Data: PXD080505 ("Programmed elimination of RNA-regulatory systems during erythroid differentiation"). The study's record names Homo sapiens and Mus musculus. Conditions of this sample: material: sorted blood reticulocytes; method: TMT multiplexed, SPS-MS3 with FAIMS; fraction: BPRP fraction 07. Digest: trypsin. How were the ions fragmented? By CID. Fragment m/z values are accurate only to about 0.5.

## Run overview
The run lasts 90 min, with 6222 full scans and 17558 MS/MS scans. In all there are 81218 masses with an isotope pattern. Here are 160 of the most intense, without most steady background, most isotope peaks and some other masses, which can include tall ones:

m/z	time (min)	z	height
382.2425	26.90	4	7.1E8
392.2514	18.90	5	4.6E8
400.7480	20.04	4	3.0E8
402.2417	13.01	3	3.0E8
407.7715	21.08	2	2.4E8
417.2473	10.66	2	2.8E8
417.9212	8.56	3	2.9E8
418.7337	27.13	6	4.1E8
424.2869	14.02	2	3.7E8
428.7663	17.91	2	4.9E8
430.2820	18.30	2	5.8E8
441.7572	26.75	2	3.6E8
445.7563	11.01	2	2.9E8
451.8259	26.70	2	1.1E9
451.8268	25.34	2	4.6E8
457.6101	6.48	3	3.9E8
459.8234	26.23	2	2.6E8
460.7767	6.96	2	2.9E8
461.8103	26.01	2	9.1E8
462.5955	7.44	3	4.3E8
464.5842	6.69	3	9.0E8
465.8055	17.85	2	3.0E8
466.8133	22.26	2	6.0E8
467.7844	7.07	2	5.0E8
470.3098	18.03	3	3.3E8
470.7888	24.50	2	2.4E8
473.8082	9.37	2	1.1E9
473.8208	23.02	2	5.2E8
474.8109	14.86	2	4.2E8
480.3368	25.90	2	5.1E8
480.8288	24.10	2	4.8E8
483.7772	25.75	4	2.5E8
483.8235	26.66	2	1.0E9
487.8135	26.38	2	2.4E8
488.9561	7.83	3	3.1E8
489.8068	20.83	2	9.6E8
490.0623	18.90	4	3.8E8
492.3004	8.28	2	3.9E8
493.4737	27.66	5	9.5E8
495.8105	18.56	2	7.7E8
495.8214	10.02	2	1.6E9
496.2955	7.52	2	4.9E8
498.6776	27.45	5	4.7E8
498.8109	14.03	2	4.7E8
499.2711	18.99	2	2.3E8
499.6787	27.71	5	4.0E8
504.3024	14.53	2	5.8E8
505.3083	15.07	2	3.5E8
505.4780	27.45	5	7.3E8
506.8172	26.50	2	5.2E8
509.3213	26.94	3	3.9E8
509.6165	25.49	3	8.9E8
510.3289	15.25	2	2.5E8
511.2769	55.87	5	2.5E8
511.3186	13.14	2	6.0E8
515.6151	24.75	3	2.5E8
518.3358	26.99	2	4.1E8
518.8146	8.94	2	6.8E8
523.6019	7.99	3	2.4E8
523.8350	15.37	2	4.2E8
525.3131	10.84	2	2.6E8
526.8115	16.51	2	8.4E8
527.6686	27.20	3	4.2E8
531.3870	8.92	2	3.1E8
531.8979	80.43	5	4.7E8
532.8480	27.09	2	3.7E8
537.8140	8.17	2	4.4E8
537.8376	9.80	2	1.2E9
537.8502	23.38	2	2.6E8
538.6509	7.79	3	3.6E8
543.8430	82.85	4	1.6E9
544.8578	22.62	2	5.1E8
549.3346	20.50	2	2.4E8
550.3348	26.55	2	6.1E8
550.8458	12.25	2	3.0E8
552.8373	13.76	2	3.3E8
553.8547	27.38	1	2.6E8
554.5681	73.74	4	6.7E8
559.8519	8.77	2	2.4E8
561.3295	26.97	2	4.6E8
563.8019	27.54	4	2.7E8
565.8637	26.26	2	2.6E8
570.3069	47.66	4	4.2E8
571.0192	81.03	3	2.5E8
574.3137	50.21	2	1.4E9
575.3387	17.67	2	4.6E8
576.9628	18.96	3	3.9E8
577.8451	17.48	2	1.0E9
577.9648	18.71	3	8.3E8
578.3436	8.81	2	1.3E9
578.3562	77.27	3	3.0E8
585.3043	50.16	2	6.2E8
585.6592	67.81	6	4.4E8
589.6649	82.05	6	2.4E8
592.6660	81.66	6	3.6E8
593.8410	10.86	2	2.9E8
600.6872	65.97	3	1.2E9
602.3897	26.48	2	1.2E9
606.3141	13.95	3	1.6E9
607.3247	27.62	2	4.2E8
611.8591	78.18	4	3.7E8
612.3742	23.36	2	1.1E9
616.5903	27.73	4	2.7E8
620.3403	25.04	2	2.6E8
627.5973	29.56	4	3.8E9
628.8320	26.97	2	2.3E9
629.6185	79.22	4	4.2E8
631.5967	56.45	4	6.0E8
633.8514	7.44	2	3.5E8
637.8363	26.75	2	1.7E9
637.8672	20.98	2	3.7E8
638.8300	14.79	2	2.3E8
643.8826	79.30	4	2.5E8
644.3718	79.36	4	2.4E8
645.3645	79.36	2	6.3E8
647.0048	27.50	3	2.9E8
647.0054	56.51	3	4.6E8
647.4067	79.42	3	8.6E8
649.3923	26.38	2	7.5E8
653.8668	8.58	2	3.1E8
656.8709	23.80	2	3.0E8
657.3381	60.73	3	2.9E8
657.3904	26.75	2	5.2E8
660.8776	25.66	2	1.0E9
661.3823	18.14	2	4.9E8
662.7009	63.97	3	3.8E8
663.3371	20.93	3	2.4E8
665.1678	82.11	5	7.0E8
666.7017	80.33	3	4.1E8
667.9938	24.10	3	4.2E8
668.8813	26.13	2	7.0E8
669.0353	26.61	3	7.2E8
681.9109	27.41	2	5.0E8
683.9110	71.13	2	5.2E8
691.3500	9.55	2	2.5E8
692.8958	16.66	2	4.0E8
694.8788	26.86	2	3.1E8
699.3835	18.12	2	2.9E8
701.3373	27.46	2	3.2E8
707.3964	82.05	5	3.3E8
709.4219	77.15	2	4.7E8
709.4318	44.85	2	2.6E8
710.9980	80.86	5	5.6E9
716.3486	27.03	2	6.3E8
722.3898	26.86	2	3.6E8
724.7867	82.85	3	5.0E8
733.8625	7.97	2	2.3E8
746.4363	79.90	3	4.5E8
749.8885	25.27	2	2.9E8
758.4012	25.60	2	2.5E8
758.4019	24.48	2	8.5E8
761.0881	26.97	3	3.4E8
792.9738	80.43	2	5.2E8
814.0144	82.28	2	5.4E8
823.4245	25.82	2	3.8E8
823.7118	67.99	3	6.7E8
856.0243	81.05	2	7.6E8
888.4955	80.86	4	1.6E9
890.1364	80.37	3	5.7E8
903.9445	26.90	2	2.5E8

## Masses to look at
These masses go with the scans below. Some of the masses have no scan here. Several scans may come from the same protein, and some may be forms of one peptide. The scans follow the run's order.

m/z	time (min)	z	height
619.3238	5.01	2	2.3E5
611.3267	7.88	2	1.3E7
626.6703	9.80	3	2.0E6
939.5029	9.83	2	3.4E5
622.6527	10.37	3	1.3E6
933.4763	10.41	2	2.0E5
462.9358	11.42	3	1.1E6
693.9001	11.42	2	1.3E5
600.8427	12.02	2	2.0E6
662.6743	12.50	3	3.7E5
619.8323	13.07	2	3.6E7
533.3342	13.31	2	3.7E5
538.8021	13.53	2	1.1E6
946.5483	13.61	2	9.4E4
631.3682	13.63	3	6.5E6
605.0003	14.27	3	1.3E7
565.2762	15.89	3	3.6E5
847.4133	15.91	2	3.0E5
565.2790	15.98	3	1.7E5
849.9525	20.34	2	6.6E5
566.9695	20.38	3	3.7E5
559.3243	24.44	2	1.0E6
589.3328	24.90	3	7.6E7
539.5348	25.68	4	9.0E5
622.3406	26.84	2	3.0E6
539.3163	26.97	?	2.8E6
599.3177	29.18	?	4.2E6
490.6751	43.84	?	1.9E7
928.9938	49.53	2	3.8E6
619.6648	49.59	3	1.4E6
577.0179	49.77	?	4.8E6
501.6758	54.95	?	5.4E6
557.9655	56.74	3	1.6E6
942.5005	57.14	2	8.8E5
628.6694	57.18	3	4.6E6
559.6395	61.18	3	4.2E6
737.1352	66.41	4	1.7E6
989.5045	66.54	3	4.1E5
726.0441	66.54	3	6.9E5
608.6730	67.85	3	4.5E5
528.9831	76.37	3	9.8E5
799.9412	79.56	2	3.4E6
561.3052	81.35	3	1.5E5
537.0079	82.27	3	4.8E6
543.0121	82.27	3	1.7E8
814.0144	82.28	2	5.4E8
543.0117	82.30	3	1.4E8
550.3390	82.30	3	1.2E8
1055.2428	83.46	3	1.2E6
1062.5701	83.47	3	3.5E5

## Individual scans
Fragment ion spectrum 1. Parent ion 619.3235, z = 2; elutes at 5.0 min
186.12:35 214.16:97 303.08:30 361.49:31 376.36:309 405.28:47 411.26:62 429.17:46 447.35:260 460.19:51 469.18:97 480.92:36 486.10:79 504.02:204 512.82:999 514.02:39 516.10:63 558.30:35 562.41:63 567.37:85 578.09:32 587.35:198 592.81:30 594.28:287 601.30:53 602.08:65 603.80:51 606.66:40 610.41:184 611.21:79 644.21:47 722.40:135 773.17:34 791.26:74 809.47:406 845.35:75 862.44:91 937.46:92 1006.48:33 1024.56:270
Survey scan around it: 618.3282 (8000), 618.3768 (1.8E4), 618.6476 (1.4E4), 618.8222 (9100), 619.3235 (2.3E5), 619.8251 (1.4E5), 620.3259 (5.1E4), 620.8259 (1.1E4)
Candidate: NVSQSQM(ox)AK(tmt) - 0.99
Source protein: Signal recognition particle subunit SRP54 (Srp54, P14576)
Ions assigned:
- y7++, 512.82
- y5+, 809.47
- y1+, 376.36
- y3+, 594.28
- y7+, 1024.56
- y2+, 447.35
- y7-H2O++, 504.02
- precursor-H2O++, 610.41
- y4+, 722.40
- b2+, 214.16
- y6++, 469.18
- y6+, 937.46
- b8+, 862.44
- b8-NH3+, 845.35
- b7+, 791.26
- y8++, 562.41
- b4-H2O+, 411.26
- b6+, 644.21
- y5++, 405.28
- b4+, 429.17
- a2+, 186.12
- y7-H2O+, 1006.48

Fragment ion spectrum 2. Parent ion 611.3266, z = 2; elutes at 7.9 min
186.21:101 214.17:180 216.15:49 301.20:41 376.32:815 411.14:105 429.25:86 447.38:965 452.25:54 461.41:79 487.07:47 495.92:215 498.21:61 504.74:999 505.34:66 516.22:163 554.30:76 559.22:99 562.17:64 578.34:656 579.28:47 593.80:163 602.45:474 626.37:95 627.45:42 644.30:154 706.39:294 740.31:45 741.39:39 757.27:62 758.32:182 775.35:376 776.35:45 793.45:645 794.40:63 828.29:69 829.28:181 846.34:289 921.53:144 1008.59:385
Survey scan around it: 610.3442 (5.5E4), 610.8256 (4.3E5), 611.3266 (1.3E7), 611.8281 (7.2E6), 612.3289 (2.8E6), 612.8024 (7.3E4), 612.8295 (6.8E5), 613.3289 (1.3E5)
Relative to scan 1, the neutral mass is about 15.99 Da lighter. The peaks in common include scan 1's b2+, b4+, b6+, y1+ and y2+. Moved by the same mass: scan 1's b7+ to 775.35, b8+ to 846.34, y3+ to 578.34, y4+ to 706.39, y5+ to 793.45.
Candidate: NVSQSQMAK(tmt) - 0.99
Source protein: Signal recognition particle subunit SRP54 (Srp54, P14576)
Ions assigned:
- y7++, 504.74
- y2+, 447.38
- y1+, 376.32
- y3+, 578.34
- y5+, 793.45
- precursor-H2O++, 602.45
- y7+, 1008.59
- b7+, 775.35
- y4+, 706.39
- b8+, 846.34
- y7-H2O++, 495.92
- b7-NH3+, 758.32
- b8-NH3+, 829.28
- b2+, 214.17
- b5+, 516.22
- b6+, 644.30
- y6+, 921.53
- b4-H2O+, 411.14
- a2+, 186.21
- b6-H2O+, 626.37
- b4+, 429.25
- y6++, 461.41
- y8++, 554.30
- b8-H2O+, 828.29
- y5+ 13C, 794.40
- b7-H2O+, 757.27
- b5-H2O+, 498.21
- y6-H2O++, 452.25
- y3+ 13C, 579.28
- b6-H2O+ 13C, 627.45
- b3+, 301.20

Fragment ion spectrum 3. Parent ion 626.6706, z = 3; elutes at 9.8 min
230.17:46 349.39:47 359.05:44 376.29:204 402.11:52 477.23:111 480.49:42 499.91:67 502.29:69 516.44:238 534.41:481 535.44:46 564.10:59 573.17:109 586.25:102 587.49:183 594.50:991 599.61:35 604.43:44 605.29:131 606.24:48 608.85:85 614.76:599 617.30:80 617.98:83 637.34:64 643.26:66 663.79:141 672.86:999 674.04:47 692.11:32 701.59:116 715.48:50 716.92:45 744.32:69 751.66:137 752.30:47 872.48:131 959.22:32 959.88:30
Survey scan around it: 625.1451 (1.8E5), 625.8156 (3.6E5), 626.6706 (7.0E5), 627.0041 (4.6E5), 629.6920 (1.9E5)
Candidate: (tmt)-EQVGTGASGEQAGTK(tmt) - 0.99
Source protein: Piezo-type mechanosensitive ion channel component 1 (Piezo1, E2JF22)
Ions assigned:
- b12++, 672.86
- y3+, 534.41
- y1+, 376.29
- b12-H2O++, 663.79
- b7+, 872.48
- y4+, 605.29
- b13++, 701.59
- y2+, 477.23
- b10++, 573.17
- b3+, 586.25
- b5+, 744.32
- b4+, 643.26
- b11++, 637.34
- y4+ 13C, 606.24
- y3+ 13C, 535.44
- b1+, 359.05

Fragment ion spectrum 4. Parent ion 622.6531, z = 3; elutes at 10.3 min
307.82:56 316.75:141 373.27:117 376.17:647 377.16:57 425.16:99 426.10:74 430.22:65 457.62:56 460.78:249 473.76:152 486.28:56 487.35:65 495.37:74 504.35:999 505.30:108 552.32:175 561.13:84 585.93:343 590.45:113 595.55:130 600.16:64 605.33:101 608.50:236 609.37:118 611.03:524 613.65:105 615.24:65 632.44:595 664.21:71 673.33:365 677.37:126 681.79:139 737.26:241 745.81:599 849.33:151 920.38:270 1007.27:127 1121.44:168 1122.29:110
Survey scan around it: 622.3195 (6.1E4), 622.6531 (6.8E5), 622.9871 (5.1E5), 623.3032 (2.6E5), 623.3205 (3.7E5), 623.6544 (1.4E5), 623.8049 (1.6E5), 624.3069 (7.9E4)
Candidate: (tmt)-DM(ox)GQGDASNLQQK(tmt) - 0.99
Source protein: Large neutral amino acids transporter small subunit 1 (Slc7a5, Q9Z127)
Ions assigned:
- y2+, 504.35
- y1+, 376.17
- b12++, 745.81
- y3+, 632.44
- b7+, 920.38
- b7++, 460.78
- b9-H2O++, 552.32
- b9+, 1121.44
- y6++, 473.76
- b6+, 849.33
- y3++, 316.75
- b11++, 681.79
- y9++, 595.55
- b8+, 1007.27
- b4+, 677.37
- y4++, 373.27
- b9+ 13C, 1122.29
- y2+ 13C, 505.30
- b6++, 425.16
- b9++, 561.13
- b8-H2O++, 495.37
- y3-NH3+, 615.24
- y5++, 430.22
- y2-NH3+, 487.35
- y1+ 13C, 377.16
- y2-H2O+, 486.28

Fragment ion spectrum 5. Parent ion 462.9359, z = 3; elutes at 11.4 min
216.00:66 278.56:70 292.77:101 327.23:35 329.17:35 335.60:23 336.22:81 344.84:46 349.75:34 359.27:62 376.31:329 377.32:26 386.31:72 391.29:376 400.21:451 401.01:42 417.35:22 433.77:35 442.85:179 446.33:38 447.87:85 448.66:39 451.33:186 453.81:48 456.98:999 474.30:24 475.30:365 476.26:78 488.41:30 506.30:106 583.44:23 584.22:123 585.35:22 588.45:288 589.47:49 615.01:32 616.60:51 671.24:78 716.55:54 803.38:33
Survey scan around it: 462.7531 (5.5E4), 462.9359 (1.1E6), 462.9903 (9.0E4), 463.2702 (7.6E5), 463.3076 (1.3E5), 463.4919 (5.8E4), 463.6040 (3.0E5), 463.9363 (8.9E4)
Candidate: (tmt)-C(cam)GHSQLVK(tmt) - 0.98
Source protein: NFX1-type zinc finger-containing protein 1 (Znfx1, Q8R151)
Ions assigned:
- b5++, 400.21
- b5-H2O++, 391.29
- y2+, 475.30
- y1+, 376.31
- y3+, 588.45
- b3+, 584.22
- b7++, 506.30
- b3++, 292.77
- b6-H2O++, 447.87
- b4++, 336.22
- y2+ 13C, 476.26
- b4+, 671.24
- y4+, 716.55
- y3+ 13C, 589.47
- y1+ 13C, 377.32
- b3+ 13C, 585.35

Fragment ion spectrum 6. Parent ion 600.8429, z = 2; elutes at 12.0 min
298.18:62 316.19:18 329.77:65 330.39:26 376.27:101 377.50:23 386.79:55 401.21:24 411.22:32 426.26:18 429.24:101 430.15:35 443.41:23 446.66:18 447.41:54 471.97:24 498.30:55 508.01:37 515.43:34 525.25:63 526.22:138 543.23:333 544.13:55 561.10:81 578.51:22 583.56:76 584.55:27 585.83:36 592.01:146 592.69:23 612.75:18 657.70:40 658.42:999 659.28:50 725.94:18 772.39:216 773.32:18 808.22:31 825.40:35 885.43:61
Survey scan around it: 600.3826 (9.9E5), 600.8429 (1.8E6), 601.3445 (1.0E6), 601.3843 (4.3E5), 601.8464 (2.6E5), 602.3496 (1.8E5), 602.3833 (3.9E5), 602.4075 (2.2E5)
Candidate: VSELNPNAK(tmt) - 0.99
Source protein: La-related protein 4B (Larp4b, Q6A0A2)
Ions assigned:
- y4+, 658.42
- b5+, 543.23
- y5+, 772.39
- precursor-H2O++, 592.01
- b5-NH3+, 526.22
- y1+, 376.27
- b4+, 429.24
- y4++, 329.77
- b5-H2O+, 525.25
- b3-H2O+, 298.18
- y6+, 885.43
- b5+ 13C, 544.13
- y5++, 386.79
- y2+, 447.41
- y4+ 13C, 659.28
- b8+, 825.40
- b4+ 13C, 430.15
- b4-H2O+, 411.22
- a4+, 401.21
- y6++, 443.41
- y5+ 13C, 773.32
- b3+, 316.19

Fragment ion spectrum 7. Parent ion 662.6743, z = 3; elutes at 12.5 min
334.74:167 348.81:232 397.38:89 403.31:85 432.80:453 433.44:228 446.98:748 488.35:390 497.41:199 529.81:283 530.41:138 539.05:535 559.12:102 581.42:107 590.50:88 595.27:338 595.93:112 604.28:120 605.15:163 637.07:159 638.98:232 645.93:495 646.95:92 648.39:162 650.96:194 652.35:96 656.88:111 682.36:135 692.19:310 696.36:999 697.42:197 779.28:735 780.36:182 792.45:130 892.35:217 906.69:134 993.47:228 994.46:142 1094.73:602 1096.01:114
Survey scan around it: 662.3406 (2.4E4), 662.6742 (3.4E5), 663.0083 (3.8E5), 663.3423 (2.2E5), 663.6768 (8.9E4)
Candidate: (tmt)-QGSGHPVTTISSSDVER - 0.99
Source protein: Protein mono-ADP-ribosyltransferase PARP12 (Parp12, Q8BZ20)
Ions assigned:
- b5+, 696.36
- y8++ or b7++, 446.98
- y7+, 779.28
- b9+ or y10+, 1094.73
- y12++, 645.93
- b8-H2O++ or y9-H2O++, 488.35
- b10-H2O++, 595.27
- y6+, 692.19
- b5++, 348.81
- b11-H2O++, 638.98
- y9+ or b8+, 993.47
- y8+ or b7+, 892.35
- y9++ or b8++, 497.41
- b5+ 13C, 697.42
- y7+ 13C, 780.36
- y5+, 605.15
- b12-H2O++, 682.36
- b16++, 906.69
- b14++, 792.45
- b10++, 604.28
- precursor-H2O+++, 656.88
- b4+, 559.12
- b6++, 397.38
- y3+, 403.31

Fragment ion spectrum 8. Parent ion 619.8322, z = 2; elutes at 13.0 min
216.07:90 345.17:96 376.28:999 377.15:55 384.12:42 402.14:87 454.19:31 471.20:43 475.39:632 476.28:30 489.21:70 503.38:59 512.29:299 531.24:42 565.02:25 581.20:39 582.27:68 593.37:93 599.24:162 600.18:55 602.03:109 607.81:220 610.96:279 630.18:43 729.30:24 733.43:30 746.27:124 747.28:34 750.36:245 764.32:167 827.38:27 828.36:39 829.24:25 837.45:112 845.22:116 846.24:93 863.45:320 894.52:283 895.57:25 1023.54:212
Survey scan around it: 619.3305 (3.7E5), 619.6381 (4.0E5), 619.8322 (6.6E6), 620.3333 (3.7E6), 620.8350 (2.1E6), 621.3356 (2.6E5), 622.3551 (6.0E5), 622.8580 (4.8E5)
Candidate: SQEGSQFVK(tmt) - 0.99
Source protein: Eukaryotic peptide chain release factor subunit 1 (Etf1, Q8BWY3)
Ions assigned:
- y1+, 376.28
- y2+, 475.39
- b8+, 863.45
- y7++, 512.29
- y6+, 894.52
- precursor-H2O++, 610.96
- y4+, 750.36
- y7+, 1023.54
- b7+, 764.32
- b6-H2O+, 599.24
- b7-H2O+, 746.27
- y5+, 837.45
- b3+, 345.17
- b2+, 216.07
- b4+, 402.14
- b5+, 489.21
- y7-H2O++, 503.38
- y1+ 13C, 377.15
- b5-H2O+, 471.20
- b4-H2O+, 384.12
- y4-NH3+, 733.43
- y2+ 13C, 476.28
- y6+ 13C, 895.57

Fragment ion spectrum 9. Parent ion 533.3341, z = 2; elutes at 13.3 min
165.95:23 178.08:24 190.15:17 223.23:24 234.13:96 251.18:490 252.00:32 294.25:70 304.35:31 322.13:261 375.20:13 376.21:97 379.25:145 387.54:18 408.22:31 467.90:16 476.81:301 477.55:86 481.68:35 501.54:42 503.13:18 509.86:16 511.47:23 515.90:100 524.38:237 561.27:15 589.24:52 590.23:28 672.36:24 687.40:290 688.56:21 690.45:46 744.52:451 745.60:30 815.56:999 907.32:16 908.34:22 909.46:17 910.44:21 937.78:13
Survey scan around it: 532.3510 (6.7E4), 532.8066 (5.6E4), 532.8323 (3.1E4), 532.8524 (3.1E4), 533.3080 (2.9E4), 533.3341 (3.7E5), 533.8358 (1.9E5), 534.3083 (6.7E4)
Candidate: IHAGPITK(tmt) - 0.99
Source protein: 26S proteasome regulatory subunit 10B (Psmc6, P62334)
Ions assigned:
- y6+, 815.56
- b2+, 251.18
- y5+, 744.52
- y7++, 476.81
- y4+, 687.40
- b3+, 322.13
- precursor-H2O++, 524.38
- b4+, 379.25
- y1+, 376.21
- b2-NH3+, 234.13
- y2+, 477.55
- a3+, 294.25
- b6+, 589.24
- b7+, 690.45
- b3-H2O+, 304.35
- y6++, 408.22
- y5+ 13C, 745.60
- a2+, 223.23
- b7-H2O+, 672.36
- y4+ 13C, 688.56

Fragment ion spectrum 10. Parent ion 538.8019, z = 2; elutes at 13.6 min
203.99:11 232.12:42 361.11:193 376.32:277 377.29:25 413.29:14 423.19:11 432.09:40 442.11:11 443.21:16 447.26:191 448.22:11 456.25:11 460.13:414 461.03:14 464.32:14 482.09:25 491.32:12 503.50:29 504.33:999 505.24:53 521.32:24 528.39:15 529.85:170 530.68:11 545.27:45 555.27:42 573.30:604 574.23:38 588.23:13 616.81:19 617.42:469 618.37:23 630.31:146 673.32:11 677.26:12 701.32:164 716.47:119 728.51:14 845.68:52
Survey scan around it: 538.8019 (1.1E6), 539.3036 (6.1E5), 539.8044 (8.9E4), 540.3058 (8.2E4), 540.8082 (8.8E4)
Candidate: C(cam)AEVIGAK(tmt) - 0.99
Source protein: Isoleucine--tRNA ligase, mitochondrial (Iars2, Q8BIJ6)
Ions assigned:
- y3+, 504.33
- b5+, 573.30
- y4+, 617.42
- b4+, 460.13
- y1+, 376.32
- b3+, 361.11
- y2+, 447.26
- precursor-H2O++, 529.85
- b7+, 701.32
- b6+, 630.31
- y5+, 716.47
- y3+ 13C, 505.24
- a5+, 545.27
- b5-H2O+, 555.27
- b2+, 232.12
- a4+, 432.09
- b5+ 13C, 574.23
- y1+ 13C, 377.29
- y4+ 13C, 618.37
- b4+ 13C, 461.03
- y2+ 13C, 448.22

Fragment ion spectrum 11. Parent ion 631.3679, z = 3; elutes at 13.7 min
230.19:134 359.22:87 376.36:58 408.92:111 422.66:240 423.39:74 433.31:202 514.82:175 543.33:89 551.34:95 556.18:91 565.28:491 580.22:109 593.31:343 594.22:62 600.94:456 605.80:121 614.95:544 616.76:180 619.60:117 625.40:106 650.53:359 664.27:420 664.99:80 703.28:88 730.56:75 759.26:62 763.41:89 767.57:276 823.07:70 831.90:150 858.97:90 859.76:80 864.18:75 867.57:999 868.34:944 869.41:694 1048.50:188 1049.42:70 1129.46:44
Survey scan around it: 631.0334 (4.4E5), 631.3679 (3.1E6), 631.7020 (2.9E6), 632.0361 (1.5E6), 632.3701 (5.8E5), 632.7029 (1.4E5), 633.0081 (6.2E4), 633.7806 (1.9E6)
Candidate: (tmt)-EQK(tmt)PSTVAC(cam)GK(tmt) - 0.99
Source protein: La-related protein 4B (Larp4b, Q6A0A2)
Ions assigned:
- b7++, 614.95
- b6++, 565.28
- y4+, 664.27
- b8++, 650.53
- y3+, 593.31
- y10++, 767.57
- b3++, 422.66
- y2+, 433.31
- y8+, 1048.50
- b5++, 514.82
- b7-H2O++, 605.80
- precursor-H2O+++, 625.40
- y5+, 763.41
- y9++, 703.28
- b1+, 359.22
- b9++, 730.56
- y8+ 13C, 1049.42
- y3+ 13C, 594.22
- y1+, 376.36
- b6+, 1129.46

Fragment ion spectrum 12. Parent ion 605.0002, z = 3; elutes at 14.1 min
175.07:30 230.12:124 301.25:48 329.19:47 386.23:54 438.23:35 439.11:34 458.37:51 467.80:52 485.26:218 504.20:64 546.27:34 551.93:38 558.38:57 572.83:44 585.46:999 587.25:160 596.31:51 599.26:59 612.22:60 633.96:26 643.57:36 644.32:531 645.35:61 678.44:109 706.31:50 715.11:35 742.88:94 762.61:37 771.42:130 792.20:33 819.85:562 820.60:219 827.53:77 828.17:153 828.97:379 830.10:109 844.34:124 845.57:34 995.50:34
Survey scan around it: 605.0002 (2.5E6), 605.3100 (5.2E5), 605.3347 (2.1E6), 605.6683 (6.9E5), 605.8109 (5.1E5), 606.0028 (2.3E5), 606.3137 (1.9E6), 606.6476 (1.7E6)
Candidate: (tmt)-VEADAEK(tmt)PGPADR - 0.99
Source protein: Rho guanine nucleotide exchange factor 1 (Arhgef1, Q61210)
Ions assigned:
- y9++, 585.46
- b12++, 819.85
- b4+, 644.32
- y7++, 485.26
- b6+, 844.34
- y11++ or b9++, 678.44
- y12++, 742.88
- b4+ 13C, 645.35
- y6+, 612.22
- a1+, 301.25
- b1+, 329.19
- b11++, 762.61
- y1+, 175.07
- y10-H2O++, 633.96

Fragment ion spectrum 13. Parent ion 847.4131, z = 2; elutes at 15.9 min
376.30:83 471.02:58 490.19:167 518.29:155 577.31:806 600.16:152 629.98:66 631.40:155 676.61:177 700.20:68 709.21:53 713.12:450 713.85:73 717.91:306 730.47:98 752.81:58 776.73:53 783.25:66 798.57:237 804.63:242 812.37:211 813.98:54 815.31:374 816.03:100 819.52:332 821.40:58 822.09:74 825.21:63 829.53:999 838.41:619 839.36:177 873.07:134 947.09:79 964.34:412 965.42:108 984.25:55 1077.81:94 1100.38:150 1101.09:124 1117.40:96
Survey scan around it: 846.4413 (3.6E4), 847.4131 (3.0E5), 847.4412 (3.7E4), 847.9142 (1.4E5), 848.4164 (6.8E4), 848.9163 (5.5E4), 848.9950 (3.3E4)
Candidate: QMDQNLC(cam)QVSNK(tmt) - 0.99
Source protein: A-kinase anchor protein 13 (Akap13, E9Q394)
Ions assigned:
- y3+, 577.31
- precursor-H2O++, 838.41
- y6+, 964.34
- y10++, 717.91
- y5+, 804.63
- y4+, 676.61
- y2+, 490.19
- b5-NH3+, 600.16
- b9-NH3+, 1100.38
- y6+ 13C, 965.42
- b6+, 730.47
- b9+, 1117.40
- y7+, 1077.81
- y1+, 376.30

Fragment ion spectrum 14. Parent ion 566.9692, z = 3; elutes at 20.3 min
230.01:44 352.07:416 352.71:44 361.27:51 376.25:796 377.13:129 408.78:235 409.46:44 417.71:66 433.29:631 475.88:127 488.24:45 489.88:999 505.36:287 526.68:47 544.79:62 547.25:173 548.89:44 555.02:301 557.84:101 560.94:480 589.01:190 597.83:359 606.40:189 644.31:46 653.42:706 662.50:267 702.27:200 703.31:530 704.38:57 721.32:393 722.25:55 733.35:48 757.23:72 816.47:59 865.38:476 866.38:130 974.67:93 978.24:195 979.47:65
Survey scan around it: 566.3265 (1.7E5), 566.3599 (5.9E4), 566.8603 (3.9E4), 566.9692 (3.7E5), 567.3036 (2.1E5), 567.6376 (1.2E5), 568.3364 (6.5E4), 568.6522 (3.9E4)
Candidate: (tmt)-GASEQYIDTEK(tmt) - 0.99
Source protein: Intersectin-2 (Itsn2, Q9Z0R6)
Ions assigned:
- b7++, 489.88
- y1+, 376.25
- b10-H2O++, 653.42
- b6++, 433.29
- y4-H2O+, 703.31
- precursor-H2O+++, 560.94
- b6+, 865.38
- b5++, 352.07
- y4+, 721.32
- b9++, 597.83
- y2+, 505.36
- b10++ or y9-H2O++, 662.50
- y5-H2O++, 408.78
- b5+, 702.27
- b9-H2O++, 589.01
- y3+, 606.40
- b8++, 547.25
- b6+ 13C, 866.38
- y1+ 13C, 377.13
- y5++, 417.71
- y5-H2O+, 816.47
- y4+ 13C, 722.25
- y4++, 361.27
- y2-NH3+, 488.24

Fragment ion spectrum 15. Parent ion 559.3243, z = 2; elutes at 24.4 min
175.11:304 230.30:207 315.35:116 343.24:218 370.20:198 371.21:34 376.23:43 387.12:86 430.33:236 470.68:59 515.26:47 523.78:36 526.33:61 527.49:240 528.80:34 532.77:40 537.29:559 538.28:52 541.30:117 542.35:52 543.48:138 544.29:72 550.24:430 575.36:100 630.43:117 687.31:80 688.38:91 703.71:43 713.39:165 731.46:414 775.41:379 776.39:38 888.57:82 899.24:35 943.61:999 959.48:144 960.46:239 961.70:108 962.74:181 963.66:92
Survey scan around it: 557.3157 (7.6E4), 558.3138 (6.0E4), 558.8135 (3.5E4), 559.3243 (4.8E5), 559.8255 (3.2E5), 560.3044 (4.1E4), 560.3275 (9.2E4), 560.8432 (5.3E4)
Candidate: (tmt)-LSISTPDR - 0.99
Source protein: DIS3-like exonuclease 2 (Dis3l2, Q8CI75)
Ions assigned:
- b7+, 943.61
- precursor-H2O++, 550.24
- b5+, 731.46
- y7+, 775.41
- y1+, 175.11
- b2+, 430.33
- b1+, 343.24
- y3-NH3+, 370.20
- b5-H2O+, 713.39
- b3+, 543.48
- b4+, 630.43
- a1+, 315.35
- y5+, 575.36
- y6+, 688.38
- y3+, 387.12
- b3-NH3+, 526.33
- a3+, 515.26
- y7+ 13C, 776.39
- y3-NH3+ 13C, 371.21

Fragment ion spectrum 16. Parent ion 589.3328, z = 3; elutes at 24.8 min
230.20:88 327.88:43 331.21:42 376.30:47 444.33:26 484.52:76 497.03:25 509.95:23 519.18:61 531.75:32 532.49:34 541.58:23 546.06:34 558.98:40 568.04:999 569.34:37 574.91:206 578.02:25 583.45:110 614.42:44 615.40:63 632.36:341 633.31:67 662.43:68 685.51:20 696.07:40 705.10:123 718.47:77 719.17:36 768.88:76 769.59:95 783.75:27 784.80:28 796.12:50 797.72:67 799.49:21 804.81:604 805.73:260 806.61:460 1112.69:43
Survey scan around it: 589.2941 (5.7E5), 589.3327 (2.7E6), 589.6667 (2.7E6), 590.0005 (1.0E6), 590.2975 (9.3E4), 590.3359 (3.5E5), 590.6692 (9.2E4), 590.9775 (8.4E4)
Candidate: (tmt)-TIIQNPTDQQK(tmt), carrying a sodium ion in place of a proton (+21.982 Da) at an undetermined site - 0.90
Source protein: Proliferation-associated protein 2G4 (Pa2g4, P50580)
Ions assigned:
- b8++, 568.04
- y3+, 632.36
- precursor-H2O+++, 583.45
- y4+, 769.59
- y10++, 718.47
- y6++, 484.52
- y3+ 13C, 633.31
- y3-NH3+, 615.40
- y1+, 376.30
- y3-H2O+, 614.42
- b1+, 331.21
- b8-H2O++, 558.98
- b10++, 696.07
- b2+, 444.33
- y7++, 541.58
- b5+, 799.49
- b4+, 685.51

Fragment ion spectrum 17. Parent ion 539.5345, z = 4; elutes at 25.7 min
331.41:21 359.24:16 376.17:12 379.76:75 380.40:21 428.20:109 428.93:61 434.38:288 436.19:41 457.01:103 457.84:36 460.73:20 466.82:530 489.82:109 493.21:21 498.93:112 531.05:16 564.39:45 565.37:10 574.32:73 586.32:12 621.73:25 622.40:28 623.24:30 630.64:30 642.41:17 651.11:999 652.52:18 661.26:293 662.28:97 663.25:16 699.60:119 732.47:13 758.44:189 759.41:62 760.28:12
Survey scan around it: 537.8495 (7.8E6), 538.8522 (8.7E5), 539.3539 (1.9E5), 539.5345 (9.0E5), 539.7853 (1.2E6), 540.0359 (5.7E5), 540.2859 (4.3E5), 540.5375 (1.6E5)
Candidate: (tmt)-GVPNHIHMGAGPPPQFNR - 0.99
Source protein: Protein CASC3 (Casc3, Q8K3W3)
Ions assigned:
- b11++, 651.11
- b12+++, 466.82
- y5+, 661.26
- b11+++, 434.38
- y6+, 758.44
- b12++, 699.60
- y7++, 428.20
- y8++, 457.01
- y5+ 13C, 662.28
- y6++, 379.76
- y6+ 13C, 759.41
- y4+, 564.39
- y3+, 436.19
- b10++, 622.40
- y5++, 331.41
- y4+ 13C, 565.37

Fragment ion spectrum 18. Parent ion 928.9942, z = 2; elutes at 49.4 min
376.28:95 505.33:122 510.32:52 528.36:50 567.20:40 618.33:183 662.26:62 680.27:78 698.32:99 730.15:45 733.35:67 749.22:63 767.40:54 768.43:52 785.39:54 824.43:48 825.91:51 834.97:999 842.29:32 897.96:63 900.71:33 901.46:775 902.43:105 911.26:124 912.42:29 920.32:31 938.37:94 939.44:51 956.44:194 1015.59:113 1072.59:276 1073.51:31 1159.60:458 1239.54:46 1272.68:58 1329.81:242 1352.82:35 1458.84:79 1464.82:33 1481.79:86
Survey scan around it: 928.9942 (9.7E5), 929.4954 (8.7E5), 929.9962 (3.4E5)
Candidate: TSPIEGLSGNPADLEK(tmt) - 0.99
Source protein: Plasma membrane calcium-transporting ATPase 4 (Atp2b4, Q6Q477)
Ions assigned:
- y14++, 834.97
- y6+, 901.46
- y9+, 1159.60
- y8+, 1072.59
- y11+, 1329.81
- b10+, 956.44
- y3+, 618.33
- y2+, 505.33
- y7+, 1015.59
- y6+ 13C, 902.43
- b7+, 698.32
- y1+, 376.28
- b10-H2O+, 938.37
- b15+, 1481.79
- y12+, 1458.84
- b7-H2O+, 680.27
- y4+, 733.35
- y10+, 1272.68
- b8-H2O+, 767.40
- b8+, 785.39
- b5-H2O+, 510.32
- y14-H2O++, 825.91
- b9-H2O+, 824.43
- b13+, 1239.54
- y12++, 730.15
- b6-H2O+, 567.20
- b14+, 1352.82
- b15-NH3+, 1464.82
- b9+, 842.29
- y8+ 13C, 1073.51

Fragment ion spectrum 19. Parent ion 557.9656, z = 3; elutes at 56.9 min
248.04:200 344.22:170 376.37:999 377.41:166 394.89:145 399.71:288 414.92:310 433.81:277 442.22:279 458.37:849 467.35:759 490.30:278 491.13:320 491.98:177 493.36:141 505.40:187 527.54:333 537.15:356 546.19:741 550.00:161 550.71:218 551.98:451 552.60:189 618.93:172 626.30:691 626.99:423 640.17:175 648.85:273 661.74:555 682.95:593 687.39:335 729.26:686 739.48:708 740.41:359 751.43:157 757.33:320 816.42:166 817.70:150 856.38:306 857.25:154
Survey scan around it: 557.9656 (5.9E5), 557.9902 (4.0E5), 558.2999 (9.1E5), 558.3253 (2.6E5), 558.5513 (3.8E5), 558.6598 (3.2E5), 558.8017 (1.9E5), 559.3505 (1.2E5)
Candidate: (tmt)-YC(cam)FGVEDT(-h2o)LK(tmt) - 0.80 / (tmt)-YC(cam)FGVED(-h2o)TLK(tmt) - 0.10
The doubt is over which residue is modified.
Source protein: Eukaryotic peptide chain release factor subunit 1 (Etf1, Q8BWY3)
Ions assigned for the first candidate:
- y1+, 376.37
- y6++, 458.37
- precursor-H2O+++, 551.98
- y4+, 687.39
- b4+, 757.33
- b5+, 856.38
- y5-H2O++, 399.71
- b9++, 648.85
- b7++, 550.71
- y9++ or b9-H2O++, 640.17
- y4++, 344.22
- y1+ 13C, 377.41
- y5+, 816.42
- b5+ 13C, 857.25
- b6++, 493.36

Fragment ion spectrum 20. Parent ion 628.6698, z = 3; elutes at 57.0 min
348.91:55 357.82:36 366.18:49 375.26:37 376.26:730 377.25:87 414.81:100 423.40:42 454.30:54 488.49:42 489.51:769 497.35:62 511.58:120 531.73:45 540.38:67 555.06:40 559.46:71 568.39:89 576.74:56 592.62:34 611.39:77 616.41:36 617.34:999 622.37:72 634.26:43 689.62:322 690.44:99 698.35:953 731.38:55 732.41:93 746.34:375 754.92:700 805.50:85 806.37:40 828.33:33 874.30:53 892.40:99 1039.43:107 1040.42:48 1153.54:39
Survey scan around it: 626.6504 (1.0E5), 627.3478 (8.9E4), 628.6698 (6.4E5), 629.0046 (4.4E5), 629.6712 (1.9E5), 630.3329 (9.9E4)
Candidate: (tmt)-LSEMDSFNNQLK(tmt) - 0.99
Source protein: Intersectin-2 (Itsn2, Q9Z0R6)
Ions assigned:
- y3+, 617.34
- b10++, 698.35
- y2+, 489.51
- y1+, 376.26
- b11++, 754.92
- b10-H2O++, 689.62
- b7-H2O++, 511.58
- b7+, 1039.43
- b6+, 892.40
- b8-H2O++, 568.39
- y1+ 13C, 377.25
- b5+, 805.50
- b3+, 559.46
- y7++, 540.38
- y4+, 731.38
- b6-H2O+, 874.30
- y4++, 366.18
- b7+ 13C, 1040.42
- b9++, 634.26
- y5++, 423.40
- b5+ 13C, 806.37
- b8+, 1153.54

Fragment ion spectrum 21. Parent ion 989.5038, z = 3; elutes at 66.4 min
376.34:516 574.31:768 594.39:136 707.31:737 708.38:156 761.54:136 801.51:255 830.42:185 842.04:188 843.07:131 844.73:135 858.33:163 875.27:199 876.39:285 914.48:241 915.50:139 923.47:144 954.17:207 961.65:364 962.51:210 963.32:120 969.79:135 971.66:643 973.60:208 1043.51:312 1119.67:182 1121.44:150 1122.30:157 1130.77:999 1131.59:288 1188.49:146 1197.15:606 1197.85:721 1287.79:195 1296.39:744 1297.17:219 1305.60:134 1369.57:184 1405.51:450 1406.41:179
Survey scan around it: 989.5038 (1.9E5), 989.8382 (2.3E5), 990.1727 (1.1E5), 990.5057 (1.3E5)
Candidate: (tmt)-TQDGVALEIQPLNSQEGLDSEDK(tmt) with a sodium ion in place of a proton (+21.982 Da) (unlocalised) - 0.40
Source protein: Plasma membrane calcium-transporting ATPase 4 (Atp2b4, Q6Q477), if the peptide is right
Ions assigned:
- b19++, 1130.77
- b3+, 574.31
- b22++, 1296.39
- y4+, 707.31
- y20++, 1197.15
- y1+, 376.34
- b8+, 1043.51
- b6+, 801.51
- b7+, 914.48
- y13++, 842.04
- y4+ 13C, 708.38
- b7+ 13C, 915.50

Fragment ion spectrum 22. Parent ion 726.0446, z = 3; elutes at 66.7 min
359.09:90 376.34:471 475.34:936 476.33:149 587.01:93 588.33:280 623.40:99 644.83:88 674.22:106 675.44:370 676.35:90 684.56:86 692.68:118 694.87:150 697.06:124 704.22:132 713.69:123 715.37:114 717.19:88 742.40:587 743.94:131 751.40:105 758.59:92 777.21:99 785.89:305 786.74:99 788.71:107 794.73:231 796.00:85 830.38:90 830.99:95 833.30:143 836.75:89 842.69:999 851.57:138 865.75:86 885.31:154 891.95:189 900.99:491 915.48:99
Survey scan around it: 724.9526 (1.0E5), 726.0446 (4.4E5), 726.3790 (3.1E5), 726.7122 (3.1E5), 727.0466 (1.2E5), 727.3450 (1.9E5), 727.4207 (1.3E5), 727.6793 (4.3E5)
Candidate: DNEVEQEDLTQSLSLVK(tmt) - 0.99
Source protein: A-kinase anchor protein 13 (Akap13, E9Q394)
Ions assigned:
- b15-H2O++, 842.69
- y2+, 475.34
- b13-H2O++, 742.40
- b16++, 900.99
- y1+, 376.34
- y4+, 675.44
- b14-H2O++, 785.89
- y3+, 588.33
- b12++, 694.87
- y2+ 13C, 476.33
- b6+, 715.37
- y5+, 788.71
- b13++, 751.40
- b3+, 359.09
- y4+ 13C, 676.35

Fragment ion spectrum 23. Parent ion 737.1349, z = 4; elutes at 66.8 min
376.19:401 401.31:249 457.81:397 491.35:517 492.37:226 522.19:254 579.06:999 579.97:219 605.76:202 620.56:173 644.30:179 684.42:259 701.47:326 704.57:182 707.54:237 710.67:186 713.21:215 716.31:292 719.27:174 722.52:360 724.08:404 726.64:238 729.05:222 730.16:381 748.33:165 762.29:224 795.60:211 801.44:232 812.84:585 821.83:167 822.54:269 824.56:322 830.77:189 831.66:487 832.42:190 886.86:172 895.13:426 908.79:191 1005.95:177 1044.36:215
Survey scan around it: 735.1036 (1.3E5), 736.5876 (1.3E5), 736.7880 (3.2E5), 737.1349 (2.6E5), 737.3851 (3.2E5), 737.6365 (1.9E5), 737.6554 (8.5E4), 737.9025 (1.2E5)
Candidate: (tmt)-TQDGVALEIQPLNSQEGLDSEDK(tmt) with an M+1 precursor - 0.90
Source protein: Plasma membrane calcium-transporting ATPase 4 (Atp2b4, Q6Q477)
Ions assigned:
- y2+, 491.35
- y14++, 895.13
- y1+, 376.19
- y5+, 822.54
- y4+, 707.54
- b6+, 801.44
- y2+ 13C, 492.37
- b17++, 1005.95
- y3+, 620.56
- b12++, 748.33

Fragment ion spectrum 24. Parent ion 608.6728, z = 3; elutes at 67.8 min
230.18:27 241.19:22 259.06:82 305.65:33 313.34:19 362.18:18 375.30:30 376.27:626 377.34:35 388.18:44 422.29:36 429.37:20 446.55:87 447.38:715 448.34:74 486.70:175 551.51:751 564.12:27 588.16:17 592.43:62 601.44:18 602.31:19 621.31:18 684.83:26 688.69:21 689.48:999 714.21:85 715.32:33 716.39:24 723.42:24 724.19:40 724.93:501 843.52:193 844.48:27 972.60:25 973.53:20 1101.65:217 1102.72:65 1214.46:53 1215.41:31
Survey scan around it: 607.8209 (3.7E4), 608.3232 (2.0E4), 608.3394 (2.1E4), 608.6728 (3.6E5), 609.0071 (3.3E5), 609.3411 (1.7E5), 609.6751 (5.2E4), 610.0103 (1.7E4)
Candidate: (tmt)-ELELEEELYAK(tmt) - 0.99
Source protein: Piezo-type mechanosensitive ion channel component 1 (Piezo1, E2JF22)
Ions assigned:
- b9++, 689.48
- b7++, 551.51
- y2+, 447.38
- y1+, 376.27
- b10++, 724.93
- b7+, 1101.65
- b5+, 843.52
- b6++, 486.70
- b4+, 714.21
- y2+ 13C, 448.34
- b7+ 13C, 1102.72
- y3-H2O+, 592.43
- b8+, 1214.46
- b5++, 422.29
- y1+ 13C, 377.34
- b4+ 13C, 715.32
- y3++, 305.65
- b8+ 13C, 1215.41
- b5+ 13C, 844.48
- b6+, 972.60
- y4+, 723.42
- y2-H2O+, 429.37
- b3+, 601.44

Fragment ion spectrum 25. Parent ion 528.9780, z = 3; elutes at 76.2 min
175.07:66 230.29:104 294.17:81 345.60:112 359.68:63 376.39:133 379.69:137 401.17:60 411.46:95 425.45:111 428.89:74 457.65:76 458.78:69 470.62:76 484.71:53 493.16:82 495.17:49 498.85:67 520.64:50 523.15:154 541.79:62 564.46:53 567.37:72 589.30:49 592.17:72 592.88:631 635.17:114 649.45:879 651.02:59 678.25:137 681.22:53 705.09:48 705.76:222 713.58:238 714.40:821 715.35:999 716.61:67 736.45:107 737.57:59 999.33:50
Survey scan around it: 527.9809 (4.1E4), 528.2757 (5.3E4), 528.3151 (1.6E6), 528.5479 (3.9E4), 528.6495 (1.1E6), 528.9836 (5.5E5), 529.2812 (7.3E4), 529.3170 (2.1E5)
Candidate: (tmt)-K(tmt)MMFMGLIR - 0.99
Source protein: Peroxiredoxin-like 2A (Prxl2a, Q9CYH2)
Ions assigned:
- b7++, 649.45
- b6++, 592.88
- b8++, 705.76
- precursor-H2O+++, 523.15
- b3++, 425.45
- y6+, 736.45
- b1++, 294.17
- b4++, 498.85
- y1+, 175.07
- y3+, 401.17
- y6+ 13C, 737.57
- b5++, 564.46
- y5+, 589.30

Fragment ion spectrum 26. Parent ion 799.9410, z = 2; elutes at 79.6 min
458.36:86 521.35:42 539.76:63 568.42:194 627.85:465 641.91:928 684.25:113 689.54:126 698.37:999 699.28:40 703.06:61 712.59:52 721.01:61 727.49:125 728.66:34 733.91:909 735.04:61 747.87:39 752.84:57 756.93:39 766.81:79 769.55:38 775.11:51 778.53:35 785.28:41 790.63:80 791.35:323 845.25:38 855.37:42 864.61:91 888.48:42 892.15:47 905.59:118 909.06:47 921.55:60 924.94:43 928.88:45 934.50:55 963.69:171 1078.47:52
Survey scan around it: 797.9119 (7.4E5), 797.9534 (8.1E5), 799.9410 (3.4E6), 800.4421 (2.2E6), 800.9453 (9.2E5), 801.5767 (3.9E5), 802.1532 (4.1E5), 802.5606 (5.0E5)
Candidate: (tmt)-IDLGVHVDGFIAN - 0.99
Source protein: Proliferation-associated protein 2G4 (Pa2g4, P50580)
Ions assigned:
- b11++, 698.37
- b10++, 641.91
- b12++, 733.91
- precursor-H2O++, 791.35
- b9++, 568.42
- b7+, 963.69
- b11-H2O++, 689.54
- b5+, 727.49
- b6+, 864.61
- b2+, 458.36
- b8+, 1078.47
- y8-NH3+, 855.37
- y5+, 521.35
- b5+ 13C, 728.66

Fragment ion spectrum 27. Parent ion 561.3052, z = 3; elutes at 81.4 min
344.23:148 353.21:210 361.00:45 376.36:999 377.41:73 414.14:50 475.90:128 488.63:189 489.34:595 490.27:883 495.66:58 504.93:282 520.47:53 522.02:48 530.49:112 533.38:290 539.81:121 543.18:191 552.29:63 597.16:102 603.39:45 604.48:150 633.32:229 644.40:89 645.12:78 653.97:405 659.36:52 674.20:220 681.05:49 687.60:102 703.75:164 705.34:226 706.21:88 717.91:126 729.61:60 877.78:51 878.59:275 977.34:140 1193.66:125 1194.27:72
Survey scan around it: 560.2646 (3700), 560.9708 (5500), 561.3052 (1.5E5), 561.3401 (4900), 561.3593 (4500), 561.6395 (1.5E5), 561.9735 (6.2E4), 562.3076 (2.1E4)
Candidate: TEC(cam)GLLGFVTDLK(tmt) - 0.99
Source protein: Plasma membrane calcium-transporting ATPase 4 (Atp2b4, Q6Q477)
Ions assigned:
- y1+, 376.36
- y2+ or b9++, 489.34
- b12++, 653.97
- y7++, 504.93
- b8+, 878.59
- y4+, 705.34
- b6+, 674.20
- y4++, 353.21
- b5-H2O+, 543.18
- y3+, 604.48
- b9+, 977.34
- b11+, 1193.66
- b10++, 539.81
- b11++, 597.16
- y4-H2O+, 687.60
- y4+ 13C, 706.21
- b12-H2O++, 645.12
- y1+ 13C, 377.41
- y8-H2O++, 552.29

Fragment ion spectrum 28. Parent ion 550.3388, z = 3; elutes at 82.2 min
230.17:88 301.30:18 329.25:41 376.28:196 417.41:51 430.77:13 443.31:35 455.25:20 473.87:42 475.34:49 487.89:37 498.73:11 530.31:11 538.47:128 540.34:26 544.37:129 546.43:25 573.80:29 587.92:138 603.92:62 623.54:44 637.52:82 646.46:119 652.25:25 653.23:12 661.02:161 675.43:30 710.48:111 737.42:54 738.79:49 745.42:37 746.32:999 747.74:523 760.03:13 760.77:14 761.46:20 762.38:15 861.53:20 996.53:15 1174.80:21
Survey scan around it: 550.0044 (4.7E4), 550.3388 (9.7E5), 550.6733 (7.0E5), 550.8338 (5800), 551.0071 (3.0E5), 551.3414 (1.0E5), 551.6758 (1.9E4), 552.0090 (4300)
Candidate: none found

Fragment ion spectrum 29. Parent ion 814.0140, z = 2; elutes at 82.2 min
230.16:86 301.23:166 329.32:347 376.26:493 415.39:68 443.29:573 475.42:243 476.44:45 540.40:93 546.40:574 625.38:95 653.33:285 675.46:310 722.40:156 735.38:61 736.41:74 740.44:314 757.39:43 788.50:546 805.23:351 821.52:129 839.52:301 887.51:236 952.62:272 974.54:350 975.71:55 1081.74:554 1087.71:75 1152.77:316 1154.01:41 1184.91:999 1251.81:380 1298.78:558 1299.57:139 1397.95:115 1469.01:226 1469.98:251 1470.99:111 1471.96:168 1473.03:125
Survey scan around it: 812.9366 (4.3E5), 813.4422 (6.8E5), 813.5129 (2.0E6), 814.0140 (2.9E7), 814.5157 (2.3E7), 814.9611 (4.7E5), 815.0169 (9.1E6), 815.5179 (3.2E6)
Candidate: (tmt)-VNPLSVLEAVK(tmt) - 0.99
Source protein: Peroxiredoxin-like 2A (Prxl2a, Q9CYH2)
Ions assigned:
- y9+, 1184.91
- y3+, 546.40
- b2+, 443.29
- y10+, 1298.78
- b8+, 1081.74
- y5+, 788.50
- y1+, 376.26
- b10+, 1251.81
- precursor-H2O++, 805.23
- y7+, 974.54
- b1+, 329.32
- b9+, 1152.77
- b5+, 740.44
- y4+, 675.46
- b6+, 839.52
- b4+, 653.33
- b7+, 952.62
- y2+, 475.42
- y6+, 887.51
- a1+, 301.23
- b5-H2O+, 722.40
- b6-H2O+, 821.52
- a4+, 625.38
- b3+, 540.40
- y8+, 1087.71
- a2+, 415.39
- y7+ 13C, 975.71
- y2+ 13C, 476.44

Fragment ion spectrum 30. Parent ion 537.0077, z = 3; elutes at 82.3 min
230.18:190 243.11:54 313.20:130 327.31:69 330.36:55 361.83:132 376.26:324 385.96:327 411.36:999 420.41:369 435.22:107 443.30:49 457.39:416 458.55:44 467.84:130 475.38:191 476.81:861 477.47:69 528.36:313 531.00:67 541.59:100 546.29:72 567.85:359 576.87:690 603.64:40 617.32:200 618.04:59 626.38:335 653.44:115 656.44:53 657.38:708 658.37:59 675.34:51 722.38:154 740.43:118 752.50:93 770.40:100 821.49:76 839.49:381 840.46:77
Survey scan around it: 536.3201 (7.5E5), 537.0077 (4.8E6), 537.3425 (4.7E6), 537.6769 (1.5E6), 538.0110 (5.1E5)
Relative to scan 29, this peptide measures about 18.01 Da lighter. Shared peaks include scan 29's b2+, b4+, b5+, b6+, y1+, y2+ and y3+. Moved by the same mass: that scan's y4+ to 657.38, y5+ to 770.40.
Candidate: (tmt)-VNPLSVLE(-h2o)AVK(tmt) - 0.75
Source protein: Peroxiredoxin-like 2A (Prxl2a, Q9CYH2), if the peptide is right
Ions assigned:
- b6-H2O++, 411.36
- b7++, 476.81
- y4+, 657.38
- y2-H2O+, 457.39
- b6+, 839.49
- b6++, 420.41
- b9++, 567.85
- y5++, 385.96
- y1+, 376.26
- y3-H2O+, 528.36
- b10++, 617.32
- y2+, 475.38
- b5-H2O+, 722.38
- b5-H2O++, 361.83
- b7-H2O++, 467.84
- b5+, 740.43
- b4+, 653.44
- y6++, 435.22
- y5+, 770.40
- y5-H2O+, 752.50
- b6+ 13C, 840.46
- b6-H2O+, 821.49
- y3+, 546.29
- precursor-H2O+++, 531.00
- y4+ 13C, 658.37
- b2+, 443.30
- y2-H2O+ 13C, 458.55

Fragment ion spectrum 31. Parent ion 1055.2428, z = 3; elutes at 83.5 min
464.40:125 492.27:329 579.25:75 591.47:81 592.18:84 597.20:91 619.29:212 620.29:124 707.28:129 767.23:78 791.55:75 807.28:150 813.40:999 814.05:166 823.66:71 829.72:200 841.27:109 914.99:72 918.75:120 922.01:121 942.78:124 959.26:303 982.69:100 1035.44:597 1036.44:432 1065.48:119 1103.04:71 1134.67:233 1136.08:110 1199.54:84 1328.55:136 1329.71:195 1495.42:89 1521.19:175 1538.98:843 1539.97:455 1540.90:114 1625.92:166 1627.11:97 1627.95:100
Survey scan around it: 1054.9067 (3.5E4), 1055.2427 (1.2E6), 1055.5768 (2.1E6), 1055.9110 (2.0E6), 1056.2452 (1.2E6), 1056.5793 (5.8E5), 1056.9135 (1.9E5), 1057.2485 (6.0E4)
Candidate: (tmt)-EFLPILQEEPLPPLALVPFTEEEQR - 0.90
Source protein: GRB10-interacting GYF protein 2 (Gigyf2, Q6Y7W8)
Ions assigned:
- y14++, 813.40
- b11+, 1538.98
- y8+, 1035.44
- b11+ 13C, 1539.97
- y8+ 13C, 1036.44
- b15++, 959.26
- y9+, 1134.67
- b3+, 619.29
- b5+, 829.72
- y23++, 1329.71
- y14+, 1625.92
- b6+, 942.78
- y16++, 918.75
- b17++, 1065.48
- y14+ 13C, 1627.11
- b24++, 1495.42
- b8+, 1199.54
- a3+, 591.47
- y6+, 791.55

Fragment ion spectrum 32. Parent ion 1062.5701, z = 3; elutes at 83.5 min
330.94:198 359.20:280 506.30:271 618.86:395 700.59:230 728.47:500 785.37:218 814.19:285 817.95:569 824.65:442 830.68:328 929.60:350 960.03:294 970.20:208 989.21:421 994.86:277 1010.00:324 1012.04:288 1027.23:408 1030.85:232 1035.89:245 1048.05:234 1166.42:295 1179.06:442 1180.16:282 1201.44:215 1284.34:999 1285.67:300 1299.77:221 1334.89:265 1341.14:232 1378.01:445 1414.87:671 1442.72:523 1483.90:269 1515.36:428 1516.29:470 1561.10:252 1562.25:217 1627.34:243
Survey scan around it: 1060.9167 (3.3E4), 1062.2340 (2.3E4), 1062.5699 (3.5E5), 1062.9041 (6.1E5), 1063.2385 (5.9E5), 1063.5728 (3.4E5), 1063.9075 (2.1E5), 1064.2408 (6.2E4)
Candidate: (tmt)-EFLPILQEEPLPPLALVPFTEEEQR + a sodium ion in place of a proton (+21.982 Da) (site open) - 0.40
Source protein: GRB10-interacting GYF protein 2 (Gigyf2, Q6Y7W8), if the peptide is right
Ions assigned:
- y22++, 1284.34
- b23++, 1442.72
- b22++, 1378.01
- y20++, 1179.06
- b1+, 359.20
- b2+, 506.30
- y23++, 1341.14
- b15++, 970.20

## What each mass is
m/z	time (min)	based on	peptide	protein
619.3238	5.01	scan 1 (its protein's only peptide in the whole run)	NVSQSQM(ox)AK(tmt)	Srp54 (rests on one peptide)
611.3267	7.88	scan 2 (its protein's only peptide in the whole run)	NVSQSQMAK(tmt)	Srp54 (rests on one peptide)
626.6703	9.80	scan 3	(tmt)-EQVGTGASGEQAGTK(tmt)	Piezo1
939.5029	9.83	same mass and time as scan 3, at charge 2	(tmt)-EQVGTGASGEQAGTK(tmt)	Piezo1
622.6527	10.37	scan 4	(tmt)-DM(ox)GQGDASNLQQK(tmt)	Slc7a5
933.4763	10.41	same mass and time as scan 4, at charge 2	(tmt)-DM(ox)GQGDASNLQQK(tmt)	Slc7a5
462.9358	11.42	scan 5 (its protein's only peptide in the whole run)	(tmt)-C(cam)GHSQLVK(tmt)	Znfx1 (rests on one peptide)
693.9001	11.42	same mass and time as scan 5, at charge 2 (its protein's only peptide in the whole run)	(tmt)-C(cam)GHSQLVK(tmt)	Znfx1 (rests on one peptide)
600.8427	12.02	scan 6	VSELNPNAK(tmt)	Larp4b
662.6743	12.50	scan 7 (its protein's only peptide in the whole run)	(tmt)-QGSGHPVTTISSSDVER	Parp12 (rests on one peptide)
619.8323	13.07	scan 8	SQEGSQFVK(tmt)	Etf1
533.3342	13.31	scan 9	IHAGPITK(tmt)	Psmc6
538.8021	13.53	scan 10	C(cam)AEVIGAK(tmt)	Iars2
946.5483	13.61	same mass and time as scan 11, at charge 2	(tmt)-EQK(tmt)PSTVAC(cam)GK(tmt)	Larp4b
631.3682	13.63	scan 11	(tmt)-EQK(tmt)PSTVAC(cam)GK(tmt)	Larp4b
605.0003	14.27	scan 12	(tmt)-VEADAEK(tmt)PGPADR	Arhgef1
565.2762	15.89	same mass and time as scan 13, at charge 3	QMDQNLC(cam)QVSNK(tmt)	Akap13
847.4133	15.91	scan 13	QMDQNLC(cam)QVSNK(tmt)	Akap13
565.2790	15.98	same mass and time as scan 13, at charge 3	QMDQNLC(cam)QVSNK(tmt)	Akap13
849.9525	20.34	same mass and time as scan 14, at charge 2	(tmt)-GASEQYIDTEK(tmt)	Itsn2
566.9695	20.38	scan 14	(tmt)-GASEQYIDTEK(tmt)	Itsn2
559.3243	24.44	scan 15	(tmt)-LSISTPDR	Dis3l2
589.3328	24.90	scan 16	(tmt)-TIIQNPTDQQK(tmt) and a sodium ion in place of a proton (+21.982 Da), position not fixed by the fragments	Pa2g4
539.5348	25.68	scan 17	(tmt)-GVPNHIHMGAGPPPQFNR	Casc3
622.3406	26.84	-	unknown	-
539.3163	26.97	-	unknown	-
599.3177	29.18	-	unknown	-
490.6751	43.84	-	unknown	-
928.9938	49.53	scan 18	TSPIEGLSGNPADLEK(tmt)	Atp2b4
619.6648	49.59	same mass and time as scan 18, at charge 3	TSPIEGLSGNPADLEK(tmt)	Atp2b4
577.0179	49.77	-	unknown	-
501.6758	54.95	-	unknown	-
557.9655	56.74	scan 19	(tmt)-YC(cam)FGVEDT(-h2o)LK(tmt) (site uncertain)	Etf1
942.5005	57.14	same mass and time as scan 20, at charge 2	(tmt)-LSEMDSFNNQLK(tmt)	Itsn2
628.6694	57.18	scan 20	(tmt)-LSEMDSFNNQLK(tmt)	Itsn2
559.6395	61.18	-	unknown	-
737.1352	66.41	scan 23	(tmt)-TQDGVALEIQPLNSQEGLDSEDK(tmt) with an M+1 precursor	Atp2b4
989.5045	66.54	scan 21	(tmt)-TQDGVALEIQPLNSQEGLDSEDK(tmt) with a sodium ion in place of a proton (+21.982 Da) (unlocalised) (only a guess)	Atp2b4, if the peptide is right
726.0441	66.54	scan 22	DNEVEQEDLTQSLSLVK(tmt)	Akap13
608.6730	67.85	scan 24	(tmt)-ELELEEELYAK(tmt)	Piezo1
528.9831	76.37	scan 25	(tmt)-K(tmt)MMFMGLIR	Prxl2a
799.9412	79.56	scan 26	(tmt)-IDLGVHVDGFIAN	Pa2g4
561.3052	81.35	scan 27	TEC(cam)GLLGFVTDLK(tmt)	Atp2b4
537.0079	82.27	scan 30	(tmt)-VNPLSVLE(-h2o)AVK(tmt) (uncertain)	Prxl2a, if the peptide is right
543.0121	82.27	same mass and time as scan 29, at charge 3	(tmt)-VNPLSVLEAVK(tmt)	Prxl2a
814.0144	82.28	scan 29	(tmt)-VNPLSVLEAVK(tmt)	Prxl2a
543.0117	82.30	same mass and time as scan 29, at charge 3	(tmt)-VNPLSVLEAVK(tmt)	Prxl2a
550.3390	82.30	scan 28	unknown	-
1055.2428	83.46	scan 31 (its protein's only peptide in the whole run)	(tmt)-EFLPILQEEPLPPLALVPFTEEEQR	Gigyf2 (rests on one peptide)
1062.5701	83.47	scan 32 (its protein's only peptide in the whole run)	(tmt)-EFLPILQEEPLPPLALVPFTEEEQR with a sodium ion in place of a proton (+21.982 Da); the site is not settled (only a guess)	Gigyf2, if the peptide is right (rests on one peptide)

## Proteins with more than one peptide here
- Scans 3 and 24: 2 peptides of Piezo-type mechanosensitive ion channel component 1 (Piezo1, E2JF22). These scans cover residues 2408-2422 and 2518-2528 of its 2547 residues.
- Scans 6 and 11: 2 peptides of La-related protein 4B (Larp4b, Q6A0A2). These scans cover residues 53-61 and 674-684 of its 741 residues.
- Scans 8 and 19: 2 peptides of Eukaryotic peptide chain release factor subunit 1 (Etf1, Q8BWY3). These scans cover residues 301-310 and 396-404 of its 437 residues.
- Scans 13 and 22: 2 peptides of A-kinase anchor protein 13 (Akap13, E9Q394). These scans cover residues 2129-2145 and 2643-2654 of its 2776 residues.
- Scans 14 and 20: 2 peptides of Intersectin-2 (Itsn2, Q9Z0R6). These scans cover residues 611-622 and 1503-1513 of its 1659 residues.
- Scans 16 and 26: 2 peptides of Proliferation-associated protein 2G4 (Pa2g4, P50580). These scans cover residues 108-120 and 200-210 of its 394 residues.
- Scans 18, 23 and 27: 3 peptides of Plasma membrane calcium-transporting ATPase 4 (Atp2b4, Q6Q477). These scans cover residues 60-75, 316-338 and 536-548 of its 1205 residues. Scan 21 may belong here too.
- Scans 25 and 29: 2 peptides of Peroxiredoxin-like 2A (Prxl2a, Q9CYH2). These scans cover residues 136-144 and 196-206 of its 218 residues. Scan 30 may belong here too.